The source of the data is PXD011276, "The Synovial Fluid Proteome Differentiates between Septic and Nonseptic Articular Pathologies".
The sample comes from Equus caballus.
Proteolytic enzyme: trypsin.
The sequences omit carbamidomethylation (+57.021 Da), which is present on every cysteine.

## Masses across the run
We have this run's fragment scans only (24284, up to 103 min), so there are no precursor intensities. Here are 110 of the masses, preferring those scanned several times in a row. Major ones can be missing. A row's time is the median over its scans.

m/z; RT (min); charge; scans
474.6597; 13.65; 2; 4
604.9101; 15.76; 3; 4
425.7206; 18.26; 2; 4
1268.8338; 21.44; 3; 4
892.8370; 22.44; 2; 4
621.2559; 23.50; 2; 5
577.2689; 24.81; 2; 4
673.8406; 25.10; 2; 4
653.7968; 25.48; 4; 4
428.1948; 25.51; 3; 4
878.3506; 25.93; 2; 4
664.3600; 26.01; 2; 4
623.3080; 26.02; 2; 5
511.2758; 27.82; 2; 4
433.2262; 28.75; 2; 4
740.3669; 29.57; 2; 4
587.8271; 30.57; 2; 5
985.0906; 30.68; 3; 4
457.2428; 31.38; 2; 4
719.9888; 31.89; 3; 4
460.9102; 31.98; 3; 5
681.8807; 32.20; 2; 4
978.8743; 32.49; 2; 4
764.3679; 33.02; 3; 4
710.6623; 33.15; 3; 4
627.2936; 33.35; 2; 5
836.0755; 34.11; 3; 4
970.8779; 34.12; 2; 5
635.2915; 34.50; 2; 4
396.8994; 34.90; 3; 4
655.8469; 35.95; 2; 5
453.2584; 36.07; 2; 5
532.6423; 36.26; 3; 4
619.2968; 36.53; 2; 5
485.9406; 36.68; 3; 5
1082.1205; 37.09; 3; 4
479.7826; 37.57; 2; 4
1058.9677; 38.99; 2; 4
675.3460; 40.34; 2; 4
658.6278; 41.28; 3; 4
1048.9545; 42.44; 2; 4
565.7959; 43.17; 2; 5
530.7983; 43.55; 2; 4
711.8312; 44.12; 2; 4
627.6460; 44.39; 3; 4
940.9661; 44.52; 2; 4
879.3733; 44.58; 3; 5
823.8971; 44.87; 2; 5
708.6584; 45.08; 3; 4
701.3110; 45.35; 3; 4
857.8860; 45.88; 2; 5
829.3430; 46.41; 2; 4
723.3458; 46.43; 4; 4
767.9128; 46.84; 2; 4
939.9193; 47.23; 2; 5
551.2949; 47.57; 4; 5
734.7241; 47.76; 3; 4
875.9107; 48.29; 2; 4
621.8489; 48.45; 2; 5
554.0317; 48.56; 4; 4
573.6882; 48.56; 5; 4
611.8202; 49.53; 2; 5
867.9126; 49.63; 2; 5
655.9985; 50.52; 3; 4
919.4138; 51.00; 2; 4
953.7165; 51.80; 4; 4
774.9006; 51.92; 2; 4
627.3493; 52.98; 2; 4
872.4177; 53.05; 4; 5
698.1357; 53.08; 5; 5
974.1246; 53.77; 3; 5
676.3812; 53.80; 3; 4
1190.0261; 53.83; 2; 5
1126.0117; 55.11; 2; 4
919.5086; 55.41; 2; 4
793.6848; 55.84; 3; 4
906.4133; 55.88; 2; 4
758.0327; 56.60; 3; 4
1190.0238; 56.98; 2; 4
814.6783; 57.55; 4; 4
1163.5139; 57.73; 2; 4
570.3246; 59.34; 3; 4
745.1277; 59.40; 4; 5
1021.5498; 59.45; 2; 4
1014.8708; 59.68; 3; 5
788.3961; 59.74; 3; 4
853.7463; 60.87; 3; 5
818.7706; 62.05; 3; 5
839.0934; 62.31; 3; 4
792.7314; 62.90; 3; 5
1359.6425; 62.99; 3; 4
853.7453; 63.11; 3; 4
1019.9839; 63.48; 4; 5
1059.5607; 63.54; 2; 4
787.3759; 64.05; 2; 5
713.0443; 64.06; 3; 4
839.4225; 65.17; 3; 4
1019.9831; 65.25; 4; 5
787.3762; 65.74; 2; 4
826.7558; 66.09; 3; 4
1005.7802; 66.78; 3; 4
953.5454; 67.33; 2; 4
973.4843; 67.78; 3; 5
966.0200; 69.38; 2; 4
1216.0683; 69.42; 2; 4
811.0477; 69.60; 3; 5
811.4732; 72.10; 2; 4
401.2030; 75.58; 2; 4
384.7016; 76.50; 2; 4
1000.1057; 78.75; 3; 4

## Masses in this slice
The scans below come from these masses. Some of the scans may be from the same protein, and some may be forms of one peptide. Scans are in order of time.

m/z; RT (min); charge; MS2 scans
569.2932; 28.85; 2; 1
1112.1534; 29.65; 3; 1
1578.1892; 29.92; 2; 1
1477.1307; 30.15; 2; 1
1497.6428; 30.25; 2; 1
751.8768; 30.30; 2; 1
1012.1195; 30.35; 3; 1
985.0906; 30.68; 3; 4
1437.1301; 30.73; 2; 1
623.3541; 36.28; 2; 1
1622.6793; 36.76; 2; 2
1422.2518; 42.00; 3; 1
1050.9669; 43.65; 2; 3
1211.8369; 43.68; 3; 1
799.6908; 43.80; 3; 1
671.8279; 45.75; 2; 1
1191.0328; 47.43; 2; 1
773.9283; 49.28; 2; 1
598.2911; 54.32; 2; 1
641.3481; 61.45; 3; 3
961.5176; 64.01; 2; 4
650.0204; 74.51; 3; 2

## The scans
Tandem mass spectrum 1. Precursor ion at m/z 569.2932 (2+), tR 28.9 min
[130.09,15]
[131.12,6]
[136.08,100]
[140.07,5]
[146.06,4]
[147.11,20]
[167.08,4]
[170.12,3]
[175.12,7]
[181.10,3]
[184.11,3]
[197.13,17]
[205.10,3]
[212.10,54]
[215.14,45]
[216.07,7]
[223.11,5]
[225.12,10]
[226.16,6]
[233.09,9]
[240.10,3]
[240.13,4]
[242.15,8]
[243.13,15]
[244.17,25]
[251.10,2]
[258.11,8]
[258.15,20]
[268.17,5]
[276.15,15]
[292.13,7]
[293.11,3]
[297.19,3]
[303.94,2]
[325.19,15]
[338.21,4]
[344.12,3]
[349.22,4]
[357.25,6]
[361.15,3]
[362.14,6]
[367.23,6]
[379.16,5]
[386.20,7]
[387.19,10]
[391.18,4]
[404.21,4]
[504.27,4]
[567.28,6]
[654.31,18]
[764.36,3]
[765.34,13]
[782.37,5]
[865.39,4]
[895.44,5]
Marked peaks: y(1) 147.11 | y(2) 276.15 | y(3) 404.21 | y(4) 567.28 | y(5) 654.31 | y(6) 782.37 | y(7) 895.44 | b(2) 243.13 | y(1)-NH3 130.09 | y(2)-H2O 258.15 | y(3)-H2O 386.20 | y(3)-NH3 387.19 | y(6)-H2O 764.36 | y(6)-NH3 765.34 | b(2)-H2O 225.12 | b(3)-H2O 338.21 | a(2) 215.14 | int. SY-CO 223.11 | int. SY-H2O 233.09 | int. QE-H2O 240.10 | int. LQ 242.15 | int. SY 251.10 | int. QE 258.11 | int. YQ 292.13 | int. QSY-H2O 361.15 | int. QSY 379.16 | Imm-Y 136.08
Best match: ELLQSYQEK
Posterior probability: 99%
From: Clusterin (CLU, Q29482)

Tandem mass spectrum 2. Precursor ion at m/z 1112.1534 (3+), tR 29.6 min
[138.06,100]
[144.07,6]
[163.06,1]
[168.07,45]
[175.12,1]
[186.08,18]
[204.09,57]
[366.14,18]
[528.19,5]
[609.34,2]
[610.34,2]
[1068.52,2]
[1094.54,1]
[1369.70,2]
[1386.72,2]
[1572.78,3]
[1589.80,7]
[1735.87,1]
Marked peaks: -
Best match: not identified

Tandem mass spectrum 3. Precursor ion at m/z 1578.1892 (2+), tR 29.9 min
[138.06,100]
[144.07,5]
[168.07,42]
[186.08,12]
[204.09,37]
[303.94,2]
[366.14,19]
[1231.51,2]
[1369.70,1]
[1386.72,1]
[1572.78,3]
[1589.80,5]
Marked peaks: -
Best match: no confident match

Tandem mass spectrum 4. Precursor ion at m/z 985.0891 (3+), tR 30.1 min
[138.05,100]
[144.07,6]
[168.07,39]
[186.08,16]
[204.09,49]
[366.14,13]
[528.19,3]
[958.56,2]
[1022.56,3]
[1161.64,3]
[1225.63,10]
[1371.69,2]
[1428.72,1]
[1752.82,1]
Marked peaks: -
Best match: unknown

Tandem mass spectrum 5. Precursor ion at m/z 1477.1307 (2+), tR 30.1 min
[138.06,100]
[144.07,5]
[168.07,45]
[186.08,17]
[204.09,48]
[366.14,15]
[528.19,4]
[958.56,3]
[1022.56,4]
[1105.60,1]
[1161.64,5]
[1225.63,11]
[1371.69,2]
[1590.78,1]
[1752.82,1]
Marked peaks: -
Best match: no peptide assigned

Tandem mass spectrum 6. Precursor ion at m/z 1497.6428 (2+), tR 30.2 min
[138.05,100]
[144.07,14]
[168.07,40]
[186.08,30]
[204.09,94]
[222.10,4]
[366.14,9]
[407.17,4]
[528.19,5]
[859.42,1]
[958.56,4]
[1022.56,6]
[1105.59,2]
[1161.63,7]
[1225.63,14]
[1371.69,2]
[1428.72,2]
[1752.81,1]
Marked peaks: -
Best match: unknown

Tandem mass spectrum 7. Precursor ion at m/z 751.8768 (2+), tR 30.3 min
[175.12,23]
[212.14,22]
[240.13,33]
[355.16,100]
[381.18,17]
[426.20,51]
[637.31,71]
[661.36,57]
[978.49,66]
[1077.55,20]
Marked peaks: y(1) 175.12 | y(6) 661.36 | y(9) 978.49 | y(10) 1077.55 | b(2) 240.13 | b(3) 355.16 | b(4) 426.20 | a(2) 212.14
Best match: (+26.02)-VNDAVTTDGVQTTR
Posterior probability: 40%
Next best: other, probability 60%
From: Immmunoglobulin lambda light chain variable region (IGL, A0A0A1E470), if the peptide is right

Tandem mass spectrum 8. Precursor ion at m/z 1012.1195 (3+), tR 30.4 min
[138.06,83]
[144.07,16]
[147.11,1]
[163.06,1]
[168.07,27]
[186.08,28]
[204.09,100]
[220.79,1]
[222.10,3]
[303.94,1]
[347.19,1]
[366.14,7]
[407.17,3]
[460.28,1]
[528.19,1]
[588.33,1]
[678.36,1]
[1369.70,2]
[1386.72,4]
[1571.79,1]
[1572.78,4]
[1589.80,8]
Marked peaks: y(1) 147.11 | y(3) 347.19 | y(4) 460.28 | y(5) 588.33 | oxonium HexNAc fragment 138.06 | oxonium HexNAc fragment 144.07 | oxonium HexNAc-2H2O 168.07 | oxonium HexNAc-H2O 186.08 | oxonium HexNAc 204.09 | oxonium HexHexNAc 366.14 | oxonium Hex2HexNAc 528.19 | Y0 1386.72 | Y1 1589.80
Best match: QELNNSLQLAEK plus an N-glycan near 1648 Da; its composition is open
Posterior probability: 90%
From: Clusterin (CLU, Q29482)

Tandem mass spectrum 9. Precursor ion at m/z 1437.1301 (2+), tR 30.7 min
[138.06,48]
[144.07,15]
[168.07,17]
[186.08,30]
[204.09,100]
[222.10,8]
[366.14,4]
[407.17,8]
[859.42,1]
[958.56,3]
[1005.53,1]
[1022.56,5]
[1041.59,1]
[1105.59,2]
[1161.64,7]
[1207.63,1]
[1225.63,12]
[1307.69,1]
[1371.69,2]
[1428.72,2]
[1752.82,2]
Marked peaks: -
Best match: not identified

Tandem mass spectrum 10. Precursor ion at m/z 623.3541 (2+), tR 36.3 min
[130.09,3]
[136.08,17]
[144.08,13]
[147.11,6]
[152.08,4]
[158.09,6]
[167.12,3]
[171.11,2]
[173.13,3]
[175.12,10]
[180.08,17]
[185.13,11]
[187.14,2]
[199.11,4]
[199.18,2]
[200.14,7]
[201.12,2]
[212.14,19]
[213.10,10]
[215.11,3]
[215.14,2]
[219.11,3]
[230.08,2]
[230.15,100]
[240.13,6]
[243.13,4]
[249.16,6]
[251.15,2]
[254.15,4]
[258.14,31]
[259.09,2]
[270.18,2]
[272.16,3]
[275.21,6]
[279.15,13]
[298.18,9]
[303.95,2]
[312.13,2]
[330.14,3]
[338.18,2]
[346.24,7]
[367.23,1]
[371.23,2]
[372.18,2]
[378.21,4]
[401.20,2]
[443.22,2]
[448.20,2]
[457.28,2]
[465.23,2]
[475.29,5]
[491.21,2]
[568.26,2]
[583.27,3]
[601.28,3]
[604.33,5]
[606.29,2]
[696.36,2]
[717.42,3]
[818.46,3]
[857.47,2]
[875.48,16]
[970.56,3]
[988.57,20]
Marked peaks: -
Best match: not identified

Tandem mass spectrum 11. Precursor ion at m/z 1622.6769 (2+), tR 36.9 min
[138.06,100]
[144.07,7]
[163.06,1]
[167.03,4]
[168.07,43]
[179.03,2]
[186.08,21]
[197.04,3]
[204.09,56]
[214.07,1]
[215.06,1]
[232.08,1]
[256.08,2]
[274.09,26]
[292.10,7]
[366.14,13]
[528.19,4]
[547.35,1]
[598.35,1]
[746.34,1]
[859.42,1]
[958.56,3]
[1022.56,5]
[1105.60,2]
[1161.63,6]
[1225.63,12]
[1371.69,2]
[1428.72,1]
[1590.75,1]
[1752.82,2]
Marked peaks: -
Best match: unassigned

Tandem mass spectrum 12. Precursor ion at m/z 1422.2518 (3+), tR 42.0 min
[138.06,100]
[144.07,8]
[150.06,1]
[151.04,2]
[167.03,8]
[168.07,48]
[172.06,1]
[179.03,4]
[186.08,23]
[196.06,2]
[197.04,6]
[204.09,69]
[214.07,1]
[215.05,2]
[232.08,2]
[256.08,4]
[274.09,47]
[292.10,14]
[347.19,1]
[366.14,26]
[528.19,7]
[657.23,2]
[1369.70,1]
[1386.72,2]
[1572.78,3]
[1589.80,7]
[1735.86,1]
Marked peaks: -
Best match: none found

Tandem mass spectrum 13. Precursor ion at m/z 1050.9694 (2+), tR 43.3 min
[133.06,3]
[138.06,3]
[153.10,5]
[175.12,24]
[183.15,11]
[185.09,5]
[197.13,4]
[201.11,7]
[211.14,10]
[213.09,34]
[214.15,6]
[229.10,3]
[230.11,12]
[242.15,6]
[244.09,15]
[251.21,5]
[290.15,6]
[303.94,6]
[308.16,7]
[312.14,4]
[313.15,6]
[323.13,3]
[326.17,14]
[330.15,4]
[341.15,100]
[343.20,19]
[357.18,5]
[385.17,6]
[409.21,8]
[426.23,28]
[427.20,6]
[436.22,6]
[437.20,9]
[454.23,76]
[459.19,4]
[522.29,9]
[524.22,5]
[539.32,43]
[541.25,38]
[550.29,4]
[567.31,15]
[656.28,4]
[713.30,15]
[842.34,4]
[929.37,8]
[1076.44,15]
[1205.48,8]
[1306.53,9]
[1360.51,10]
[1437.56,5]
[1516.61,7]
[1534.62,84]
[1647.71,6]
Marked peaks: y(1) 175.12 | y(2) 290.15 | y(3) 427.20 | y(4) 541.25 | y(5) 656.28 | y(6) 713.30 | y(7) 842.34 | y(8) 929.37 | y(9) 1076.44 | y(10) 1205.48 | y(11) 1306.53 | y(12) 1437.56 | y(13) 1534.62 | y(14) 1647.71 | b(2) 211.14 | b(3) 326.17 | b(4) 454.23 | b(5) 567.31 | y(4)-NH3 524.22 | y(13)-H2O 1516.61 | b(3)-H2O 308.16 | b(4)-H2O 436.22 | b(4)-NH3 437.20 | b(5)-NH3 550.29 | a(2) 183.15 | a(4) 426.23 | a(5) 539.32 | int. PD-CO 185.09 | int. PM-CO 201.11 | int. PD 213.09 | int. QL-CO 214.15 | int. PM 229.10 | int. QL 242.15 | int. DQ 244.09 | int. PMT-H2O 312.14 | int. PMT 330.15 | int. PDQ 341.15 | int. DQL 357.18 | int. PMTE 459.19
Best match: LPDQLPMTEFSEGDNHDR
Posterior probability: 99%
From: Clusterin (CLU, Q29482)

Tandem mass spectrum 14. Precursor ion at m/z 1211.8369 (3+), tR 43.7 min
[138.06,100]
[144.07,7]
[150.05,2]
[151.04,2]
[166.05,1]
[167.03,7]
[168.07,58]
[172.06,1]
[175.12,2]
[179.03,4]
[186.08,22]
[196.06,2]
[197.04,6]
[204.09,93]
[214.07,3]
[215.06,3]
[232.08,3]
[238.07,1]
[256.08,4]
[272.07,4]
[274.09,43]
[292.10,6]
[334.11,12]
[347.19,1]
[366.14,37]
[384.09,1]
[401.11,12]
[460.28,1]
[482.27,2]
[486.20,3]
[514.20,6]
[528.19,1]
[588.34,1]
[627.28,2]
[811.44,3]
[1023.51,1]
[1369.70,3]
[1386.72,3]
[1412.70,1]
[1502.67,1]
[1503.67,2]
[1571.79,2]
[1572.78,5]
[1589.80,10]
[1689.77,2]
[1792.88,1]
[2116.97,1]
Marked peaks: y(3) 347.19 | y(4) 460.28 | y(5) 588.34 | b(9)-NH3 1023.51 | oxonium HexNAc fragment 138.06 | oxonium HexNAc fragment 144.07 | oxonium HexNAc-2H2O 168.07 | oxonium HexNAc-H2O 186.08 | oxonium HexNAc 204.09 | oxonium NeuAc-H2O 274.09 | oxonium NeuAc 292.10 | oxonium HexHexNAc 366.14 | oxonium Hex2HexNAc 528.19 | Y0 1386.72 | Y1 1589.80 | Y2 1792.88 | Y4 2116.97
Best match: QELNNSLQLAEK, glycosylated (about 2246 Da of glycan, composition uncertain), taking the precursor as the M+1 isotope peak
Posterior probability: 90%
From: Clusterin (CLU, Q29482)

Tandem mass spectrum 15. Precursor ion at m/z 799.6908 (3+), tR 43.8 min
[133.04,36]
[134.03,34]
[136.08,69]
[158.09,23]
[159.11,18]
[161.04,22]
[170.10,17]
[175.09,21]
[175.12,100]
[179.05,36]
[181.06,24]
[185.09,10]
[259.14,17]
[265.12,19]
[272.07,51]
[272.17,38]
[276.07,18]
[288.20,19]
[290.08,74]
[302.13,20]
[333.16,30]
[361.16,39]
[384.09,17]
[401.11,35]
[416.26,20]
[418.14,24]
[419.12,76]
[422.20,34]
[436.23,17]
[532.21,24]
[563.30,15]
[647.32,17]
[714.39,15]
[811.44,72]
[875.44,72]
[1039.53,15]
Marked peaks: y(1) 175.12 | y(2) 288.20 | y(3) 416.26 | y(4) 563.30 | y(7) 875.44 | b(2) 290.08 | b(3) 419.12 | b(4) 532.21 | y(1)-NH3 158.09 | y(6)-CH4SO 714.39 | y(7)-CH4SO 811.44 | y(9)-CH4SO 1039.53 | b(2)-H2O 272.07 | b(3)-H2O 401.11 | a(1) 133.04 | int. PS 185.09 | int. DC 276.07 | int. SVD 302.13
Best match: CQ(+0.98)EILSVDCSTNNPSQM(+15.99)QLR
Posterior probability: 90%
From: Clusterin (CLU, Q29482)

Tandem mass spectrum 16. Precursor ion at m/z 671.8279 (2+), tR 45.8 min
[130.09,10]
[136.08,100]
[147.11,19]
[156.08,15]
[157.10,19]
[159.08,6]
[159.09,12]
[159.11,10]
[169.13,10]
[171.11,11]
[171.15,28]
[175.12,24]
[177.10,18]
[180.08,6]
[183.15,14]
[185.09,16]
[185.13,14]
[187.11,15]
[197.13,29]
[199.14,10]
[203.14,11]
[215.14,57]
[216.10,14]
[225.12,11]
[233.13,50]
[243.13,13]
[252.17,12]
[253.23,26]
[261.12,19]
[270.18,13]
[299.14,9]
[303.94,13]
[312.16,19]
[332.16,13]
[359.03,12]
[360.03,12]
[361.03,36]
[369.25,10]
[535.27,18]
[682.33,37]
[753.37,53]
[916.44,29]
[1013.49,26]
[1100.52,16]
Marked peaks: y(1) 175.12 | y(4) 535.27 | y(5) 682.33 | y(6) 753.37 | y(7) 916.44 | y(8) 1013.49 | y(9) 1100.52 | b(2) 243.13 | b(2)-H2O 225.12 | b(3)-H2O 312.16 | a(2) 215.14 | int. SP-CO 157.10 | int. SP 185.09 | int. PY-CO 233.13 | int. PY 261.12 | int. PYA 332.16 | Imm-Y 136.08
Best match: EISPYAFSCIR
Posterior probability: 99%
From: Extracellular matrix protein 2 (ECM2, A0A9L0T2T3)

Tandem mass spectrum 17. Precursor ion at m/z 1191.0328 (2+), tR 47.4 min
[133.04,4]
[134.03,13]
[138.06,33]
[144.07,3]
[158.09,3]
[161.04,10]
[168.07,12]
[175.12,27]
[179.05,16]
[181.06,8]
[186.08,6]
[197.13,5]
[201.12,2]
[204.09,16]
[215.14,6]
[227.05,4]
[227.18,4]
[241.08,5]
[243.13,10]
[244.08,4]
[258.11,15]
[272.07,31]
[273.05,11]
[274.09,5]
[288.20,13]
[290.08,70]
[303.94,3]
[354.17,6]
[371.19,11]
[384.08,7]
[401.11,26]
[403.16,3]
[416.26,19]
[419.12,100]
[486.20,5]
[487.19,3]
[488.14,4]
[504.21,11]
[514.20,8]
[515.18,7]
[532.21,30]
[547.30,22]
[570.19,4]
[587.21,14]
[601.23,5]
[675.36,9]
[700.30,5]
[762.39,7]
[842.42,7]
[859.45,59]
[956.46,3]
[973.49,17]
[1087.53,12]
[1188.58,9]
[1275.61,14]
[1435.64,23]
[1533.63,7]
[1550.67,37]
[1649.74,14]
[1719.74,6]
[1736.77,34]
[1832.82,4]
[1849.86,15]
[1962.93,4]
Against scan 15, the neutral mass is about 16.00 Da lighter. Shared peaks include scan 15's b(2), b(3), b(4), y(1), y(2) and y(3). Shifted by that mass: scan 15's y(4) to 547.30, y(7) to 859.45.
Marked peaks: y(1) 175.12 | y(2) 288.20 | y(3) 416.26 | y(4) 547.30 | y(5) 675.36 | y(6) 762.39 | y(7) 859.45 | y(8) 973.49 | y(9) 1087.53 | y(10) 1188.58 | y(11) 1275.61 | y(12) 1435.64 | y(13) 1550.67 | y(14) 1649.74 | y(15) 1736.77 | y(16) 1849.86 | y(17) 1962.93 | b(2) 290.08 | b(3) 419.12 | b(4) 532.21 | y(1)-NH3 158.09 | y(7)-NH3 842.42 | y(8)-NH3 956.46 | y(13)-NH3 1533.63 | y(15)-NH3 1719.74 | y(16)-NH3 1832.82 | b(2)-H2O 272.07 | b(2)-NH3 273.05 | b(3)-H2O 401.11 | b(4)-H2O 514.20 | b(4)-NH3 515.18 | a(1) 133.04 | a(4) 504.21 | int. LS 201.12 | int. EI-CO 215.14 | int. IL 227.18 | int. EI 243.13
Best match: CQ(+0.98)EILSVDCSTNNPSQMQLR
Posterior probability: 99%
From: Clusterin (CLU, Q29482)

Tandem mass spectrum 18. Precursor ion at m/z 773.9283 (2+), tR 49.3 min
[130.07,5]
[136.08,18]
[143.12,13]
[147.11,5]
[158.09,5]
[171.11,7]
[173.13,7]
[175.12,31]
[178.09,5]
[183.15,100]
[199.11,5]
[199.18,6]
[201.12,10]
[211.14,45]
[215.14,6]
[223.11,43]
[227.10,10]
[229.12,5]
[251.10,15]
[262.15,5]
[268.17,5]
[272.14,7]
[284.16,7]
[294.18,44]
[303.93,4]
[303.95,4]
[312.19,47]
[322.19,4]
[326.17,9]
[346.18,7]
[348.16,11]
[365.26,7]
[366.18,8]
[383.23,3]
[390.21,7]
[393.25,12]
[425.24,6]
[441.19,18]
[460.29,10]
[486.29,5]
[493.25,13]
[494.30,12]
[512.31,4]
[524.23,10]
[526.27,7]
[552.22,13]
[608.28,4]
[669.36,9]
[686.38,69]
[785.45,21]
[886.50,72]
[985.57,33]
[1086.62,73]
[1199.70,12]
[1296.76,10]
Marked peaks: y(1) 175.12 | y(2) 262.15 | y(4) 460.29 | y(6) 686.38 | y(7) 785.45 | y(8) 886.50 | y(9) 985.57 | y(10) 1086.62 | y(11) 1199.70 | y(12) 1296.76 | b(2) 251.10 | b(3) 348.16 | y(1)-NH3 158.09 | y(6)-NH3 669.36 | a(2) 223.11 | int. TV-CO 173.13 | int. PI-CO 183.15 | int. PE-CO 199.11 | int. TV 201.12 | int. PI 211.14 | int. IT 215.14 | int. PE 227.10 | int. EV 229.12 | int. PIT-H2O 294.18 | int. PIT 312.19 | int. VPE 326.17 | int. VPEV 425.24 | int. PITVT 512.31 | Imm-Y 136.08
Best match: SYPITVTVPEVVSR
Posterior probability: 99%
From: Clusterin (CLU, Q29482)

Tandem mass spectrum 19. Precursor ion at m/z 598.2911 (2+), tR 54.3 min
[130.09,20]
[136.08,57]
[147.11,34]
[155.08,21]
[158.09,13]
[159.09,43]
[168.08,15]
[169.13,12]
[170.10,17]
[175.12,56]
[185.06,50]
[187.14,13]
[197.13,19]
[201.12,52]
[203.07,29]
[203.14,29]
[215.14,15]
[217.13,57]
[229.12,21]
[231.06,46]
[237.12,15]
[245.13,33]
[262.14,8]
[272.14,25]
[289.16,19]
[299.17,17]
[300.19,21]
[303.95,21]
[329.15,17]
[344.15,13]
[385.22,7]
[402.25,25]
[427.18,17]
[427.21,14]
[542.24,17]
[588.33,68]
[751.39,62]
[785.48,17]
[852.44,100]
Marked peaks: y(1) 175.12 | y(2) 289.16 | y(3) 402.25 | y(4) 588.33 | y(5) 751.39 | y(6) 852.44 | b(2) 231.06 | b(3) 344.15 | y(1)-NH3 158.09 | y(2)-NH3 272.14 | y(3)-NH3 385.22 | b(4)-H2O 427.18 | a(2) 203.07 | int. IT-CO 187.14 | int. IT-H2O 197.13 | int. DI-CO 201.12 | int. IT 215.14 | int. DI 229.12 | Imm-Y 136.08 | Imm-W 159.09
Best match: DDITYWLNR
Posterior probability: 99%
From: ECRG4 augurin (A0A9L0SGK4)

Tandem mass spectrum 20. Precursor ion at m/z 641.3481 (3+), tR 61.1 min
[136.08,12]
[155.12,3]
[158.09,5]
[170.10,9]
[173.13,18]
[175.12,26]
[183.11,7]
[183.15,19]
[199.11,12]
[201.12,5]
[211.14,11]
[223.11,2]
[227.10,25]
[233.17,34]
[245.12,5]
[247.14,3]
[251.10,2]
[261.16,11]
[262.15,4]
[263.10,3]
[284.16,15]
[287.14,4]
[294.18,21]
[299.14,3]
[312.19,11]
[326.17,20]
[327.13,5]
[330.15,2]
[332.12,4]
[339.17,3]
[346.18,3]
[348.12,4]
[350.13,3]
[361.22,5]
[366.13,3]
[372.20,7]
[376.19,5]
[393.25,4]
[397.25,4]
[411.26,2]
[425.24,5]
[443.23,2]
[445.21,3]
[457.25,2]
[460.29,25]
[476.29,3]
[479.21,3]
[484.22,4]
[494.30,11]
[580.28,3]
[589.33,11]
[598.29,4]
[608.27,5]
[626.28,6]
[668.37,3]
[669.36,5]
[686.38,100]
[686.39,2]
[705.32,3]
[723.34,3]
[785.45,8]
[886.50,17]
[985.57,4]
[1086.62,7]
Against scan 18, the neutral mass is about 375.18 Da heavier. The peaks in common include that scan's y(1), y(2), y(4), y(6), y(7), y(8), y(9) and y(10). Moved by the same mass: scan 18's b(2) to 626.28 (b(5) here), b(3) to 723.34 (b(6) here).
Marked peaks: y(1) 175.12 | y(2) 262.15 | y(3) 361.22 | y(4) 460.29 | y(5) 589.33 | y(6) 686.38 | y(7) 785.45 | y(8) 886.50 | y(9) 985.57 | y(10) 1086.62 | b(2) 261.16 | b(3) 376.19 | b(5) 626.28 | b(6) 723.34 | y(1)-NH3 158.09 | y(2)-NH3 245.12 | y(6)-H2O 668.37 | y(6)-NH3 669.36 | b(4)-H2O 445.21 | b(5)-H2O 608.27 | b(6)-H2O 705.32 | a(2) 233.17 | a(5) 598.29 | int. TV-CO 173.13 | int. TV-H2O 183.11 | int. PI-CO 183.15 | int. PE-CO 199.11 | int. TV 201.12 | int. PI 211.14 | int. SY-CO 223.11 | int. PE 227.10 | int. SY 251.10 | int. FD 263.10 | int. PIT-H2O 294.18 | int. PIT 312.19 | int. VPE 326.17 | int. FDS-H2O 332.12 | int. DSY-H2O 348.12 | int. FDS 350.13 | int. DSY 366.13 | int. VTVP 397.25 | int. PITV 411.26 | int. VPEV 425.24 | Imm-Y 136.08
Best match: LFDSYPITVTVPEVVSR
Posterior probability: 99%
From: Clusterin (CLU, Q29482)

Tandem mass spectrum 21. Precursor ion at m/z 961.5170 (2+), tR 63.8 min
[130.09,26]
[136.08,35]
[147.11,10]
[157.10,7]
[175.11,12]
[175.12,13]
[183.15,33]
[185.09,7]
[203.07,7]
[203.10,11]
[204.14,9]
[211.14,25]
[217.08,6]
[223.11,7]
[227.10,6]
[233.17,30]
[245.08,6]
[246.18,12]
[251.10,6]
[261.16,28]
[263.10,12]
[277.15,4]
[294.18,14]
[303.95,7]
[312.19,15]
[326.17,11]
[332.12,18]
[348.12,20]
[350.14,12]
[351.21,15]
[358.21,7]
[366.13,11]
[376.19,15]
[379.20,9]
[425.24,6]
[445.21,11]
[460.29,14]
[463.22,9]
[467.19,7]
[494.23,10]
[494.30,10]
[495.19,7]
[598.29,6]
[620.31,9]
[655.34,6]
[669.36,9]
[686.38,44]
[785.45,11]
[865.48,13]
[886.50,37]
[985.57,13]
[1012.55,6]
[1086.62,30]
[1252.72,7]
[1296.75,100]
Same neutral mass as scan 20, in a different charge state, but 3 min later. The peaks in common include that scan's b(3), y(1), y(4), y(6), y(7), y(8), y(9) and y(10).
Marked peaks: y(1) 175.12 | y(4) 460.29 | y(6) 686.38 | y(7) 785.45 | y(8) 886.50 | y(9) 985.57 | y(10) 1086.62 | y(12) 1296.75 | b(2) 261.16 | b(3) 376.19 | b(4) 463.22 | y(6)-NH3 669.36 | b(4)-H2O 445.21 | a(2) 233.17 | int. PI-CO 183.15 | int. DS 203.07 | int. PI 211.14 | int. SY-CO 223.11 | int. PE 227.10 | int. SY 251.10 | int. FD 263.10 | int. PIT-H2O 294.18 | int. PIT 312.19 | int. VPE 326.17 | int. FDS-H2O 332.12 | int. DSY-H2O 348.12 | int. FDS 350.14 | int. DSY 366.13 | int. VPEV 425.24 | Imm-Y 136.08
Best match: LFDSYPITVTVPEVVSR
Posterior probability: 99%
From: Clusterin (CLU, Q29482)

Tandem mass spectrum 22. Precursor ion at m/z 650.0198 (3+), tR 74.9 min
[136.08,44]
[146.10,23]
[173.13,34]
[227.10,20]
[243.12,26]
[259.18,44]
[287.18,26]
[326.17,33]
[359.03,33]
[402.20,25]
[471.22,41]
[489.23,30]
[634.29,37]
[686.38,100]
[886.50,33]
Marked peaks: y(6) 686.38 | y(8) 886.50 | b(2) 287.18 | b(3) 402.20 | b(4) 489.23 | b(4)-H2O 471.22 | b(5)-H2O 634.29 | a(2) 259.18 | int. PE 227.10 | int. VPE 326.17 | Imm-Y 136.08
Best match: (+26.02)-LFDSYPITVTVPEVVSR
Posterior probability: 40%
Next best: other, probability 60%
From: Clusterin (CLU, Q29482), if the peptide is right

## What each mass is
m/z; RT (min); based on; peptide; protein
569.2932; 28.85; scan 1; ELLQSYQEK; CLU
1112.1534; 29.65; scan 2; no label; -
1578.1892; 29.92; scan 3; no label; -
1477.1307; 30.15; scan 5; no label; -
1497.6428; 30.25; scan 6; no label; -
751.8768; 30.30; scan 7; (+26.02)-VNDAVTTDGVQTTR (only a guess); IGL, if the peptide is right
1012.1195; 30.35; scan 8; QELNNSLQLAEK, glycosylated (about 1648 Da of glycan, composition uncertain); CLU
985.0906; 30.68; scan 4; no label; -
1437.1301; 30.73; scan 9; no label; -
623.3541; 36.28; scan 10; no label; -
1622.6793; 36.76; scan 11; no label; -
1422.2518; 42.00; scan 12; no label; -
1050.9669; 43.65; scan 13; LPDQLPMTEFSEGDNHDR; CLU
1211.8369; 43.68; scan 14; QELNNSLQLAEK plus an N-glycan near 2246 Da; its composition is open, taking the precursor as the M+1 isotope peak; CLU
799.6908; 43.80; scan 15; CQ(+0.98)EILSVDCSTNNPSQM(+15.99)QLR; CLU
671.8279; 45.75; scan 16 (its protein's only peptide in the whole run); EISPYAFSCIR; ECM2 (rests on one peptide)
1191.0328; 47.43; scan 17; CQ(+0.98)EILSVDCSTNNPSQMQLR; CLU
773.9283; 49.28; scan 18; SYPITVTVPEVVSR; CLU
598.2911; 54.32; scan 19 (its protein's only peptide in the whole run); DDITYWLNR; ECRG4 augurin (A0A9L0SGK4) (rests on one peptide)
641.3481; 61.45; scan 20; LFDSYPITVTVPEVVSR; CLU
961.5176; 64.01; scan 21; LFDSYPITVTVPEVVSR; CLU
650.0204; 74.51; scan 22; (+26.02)-LFDSYPITVTVPEVVSR (only a guess); CLU, if the peptide is right

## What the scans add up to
- Scans 1, 8, 13, 14, 15, 17, 18, 20 and 21: 6 peptides of Clusterin (CLU, Q29482). These scans cover residues 265-282, 305-336, 343-351 and 409-425 of its 449 residues. Scan 22 may belong here too.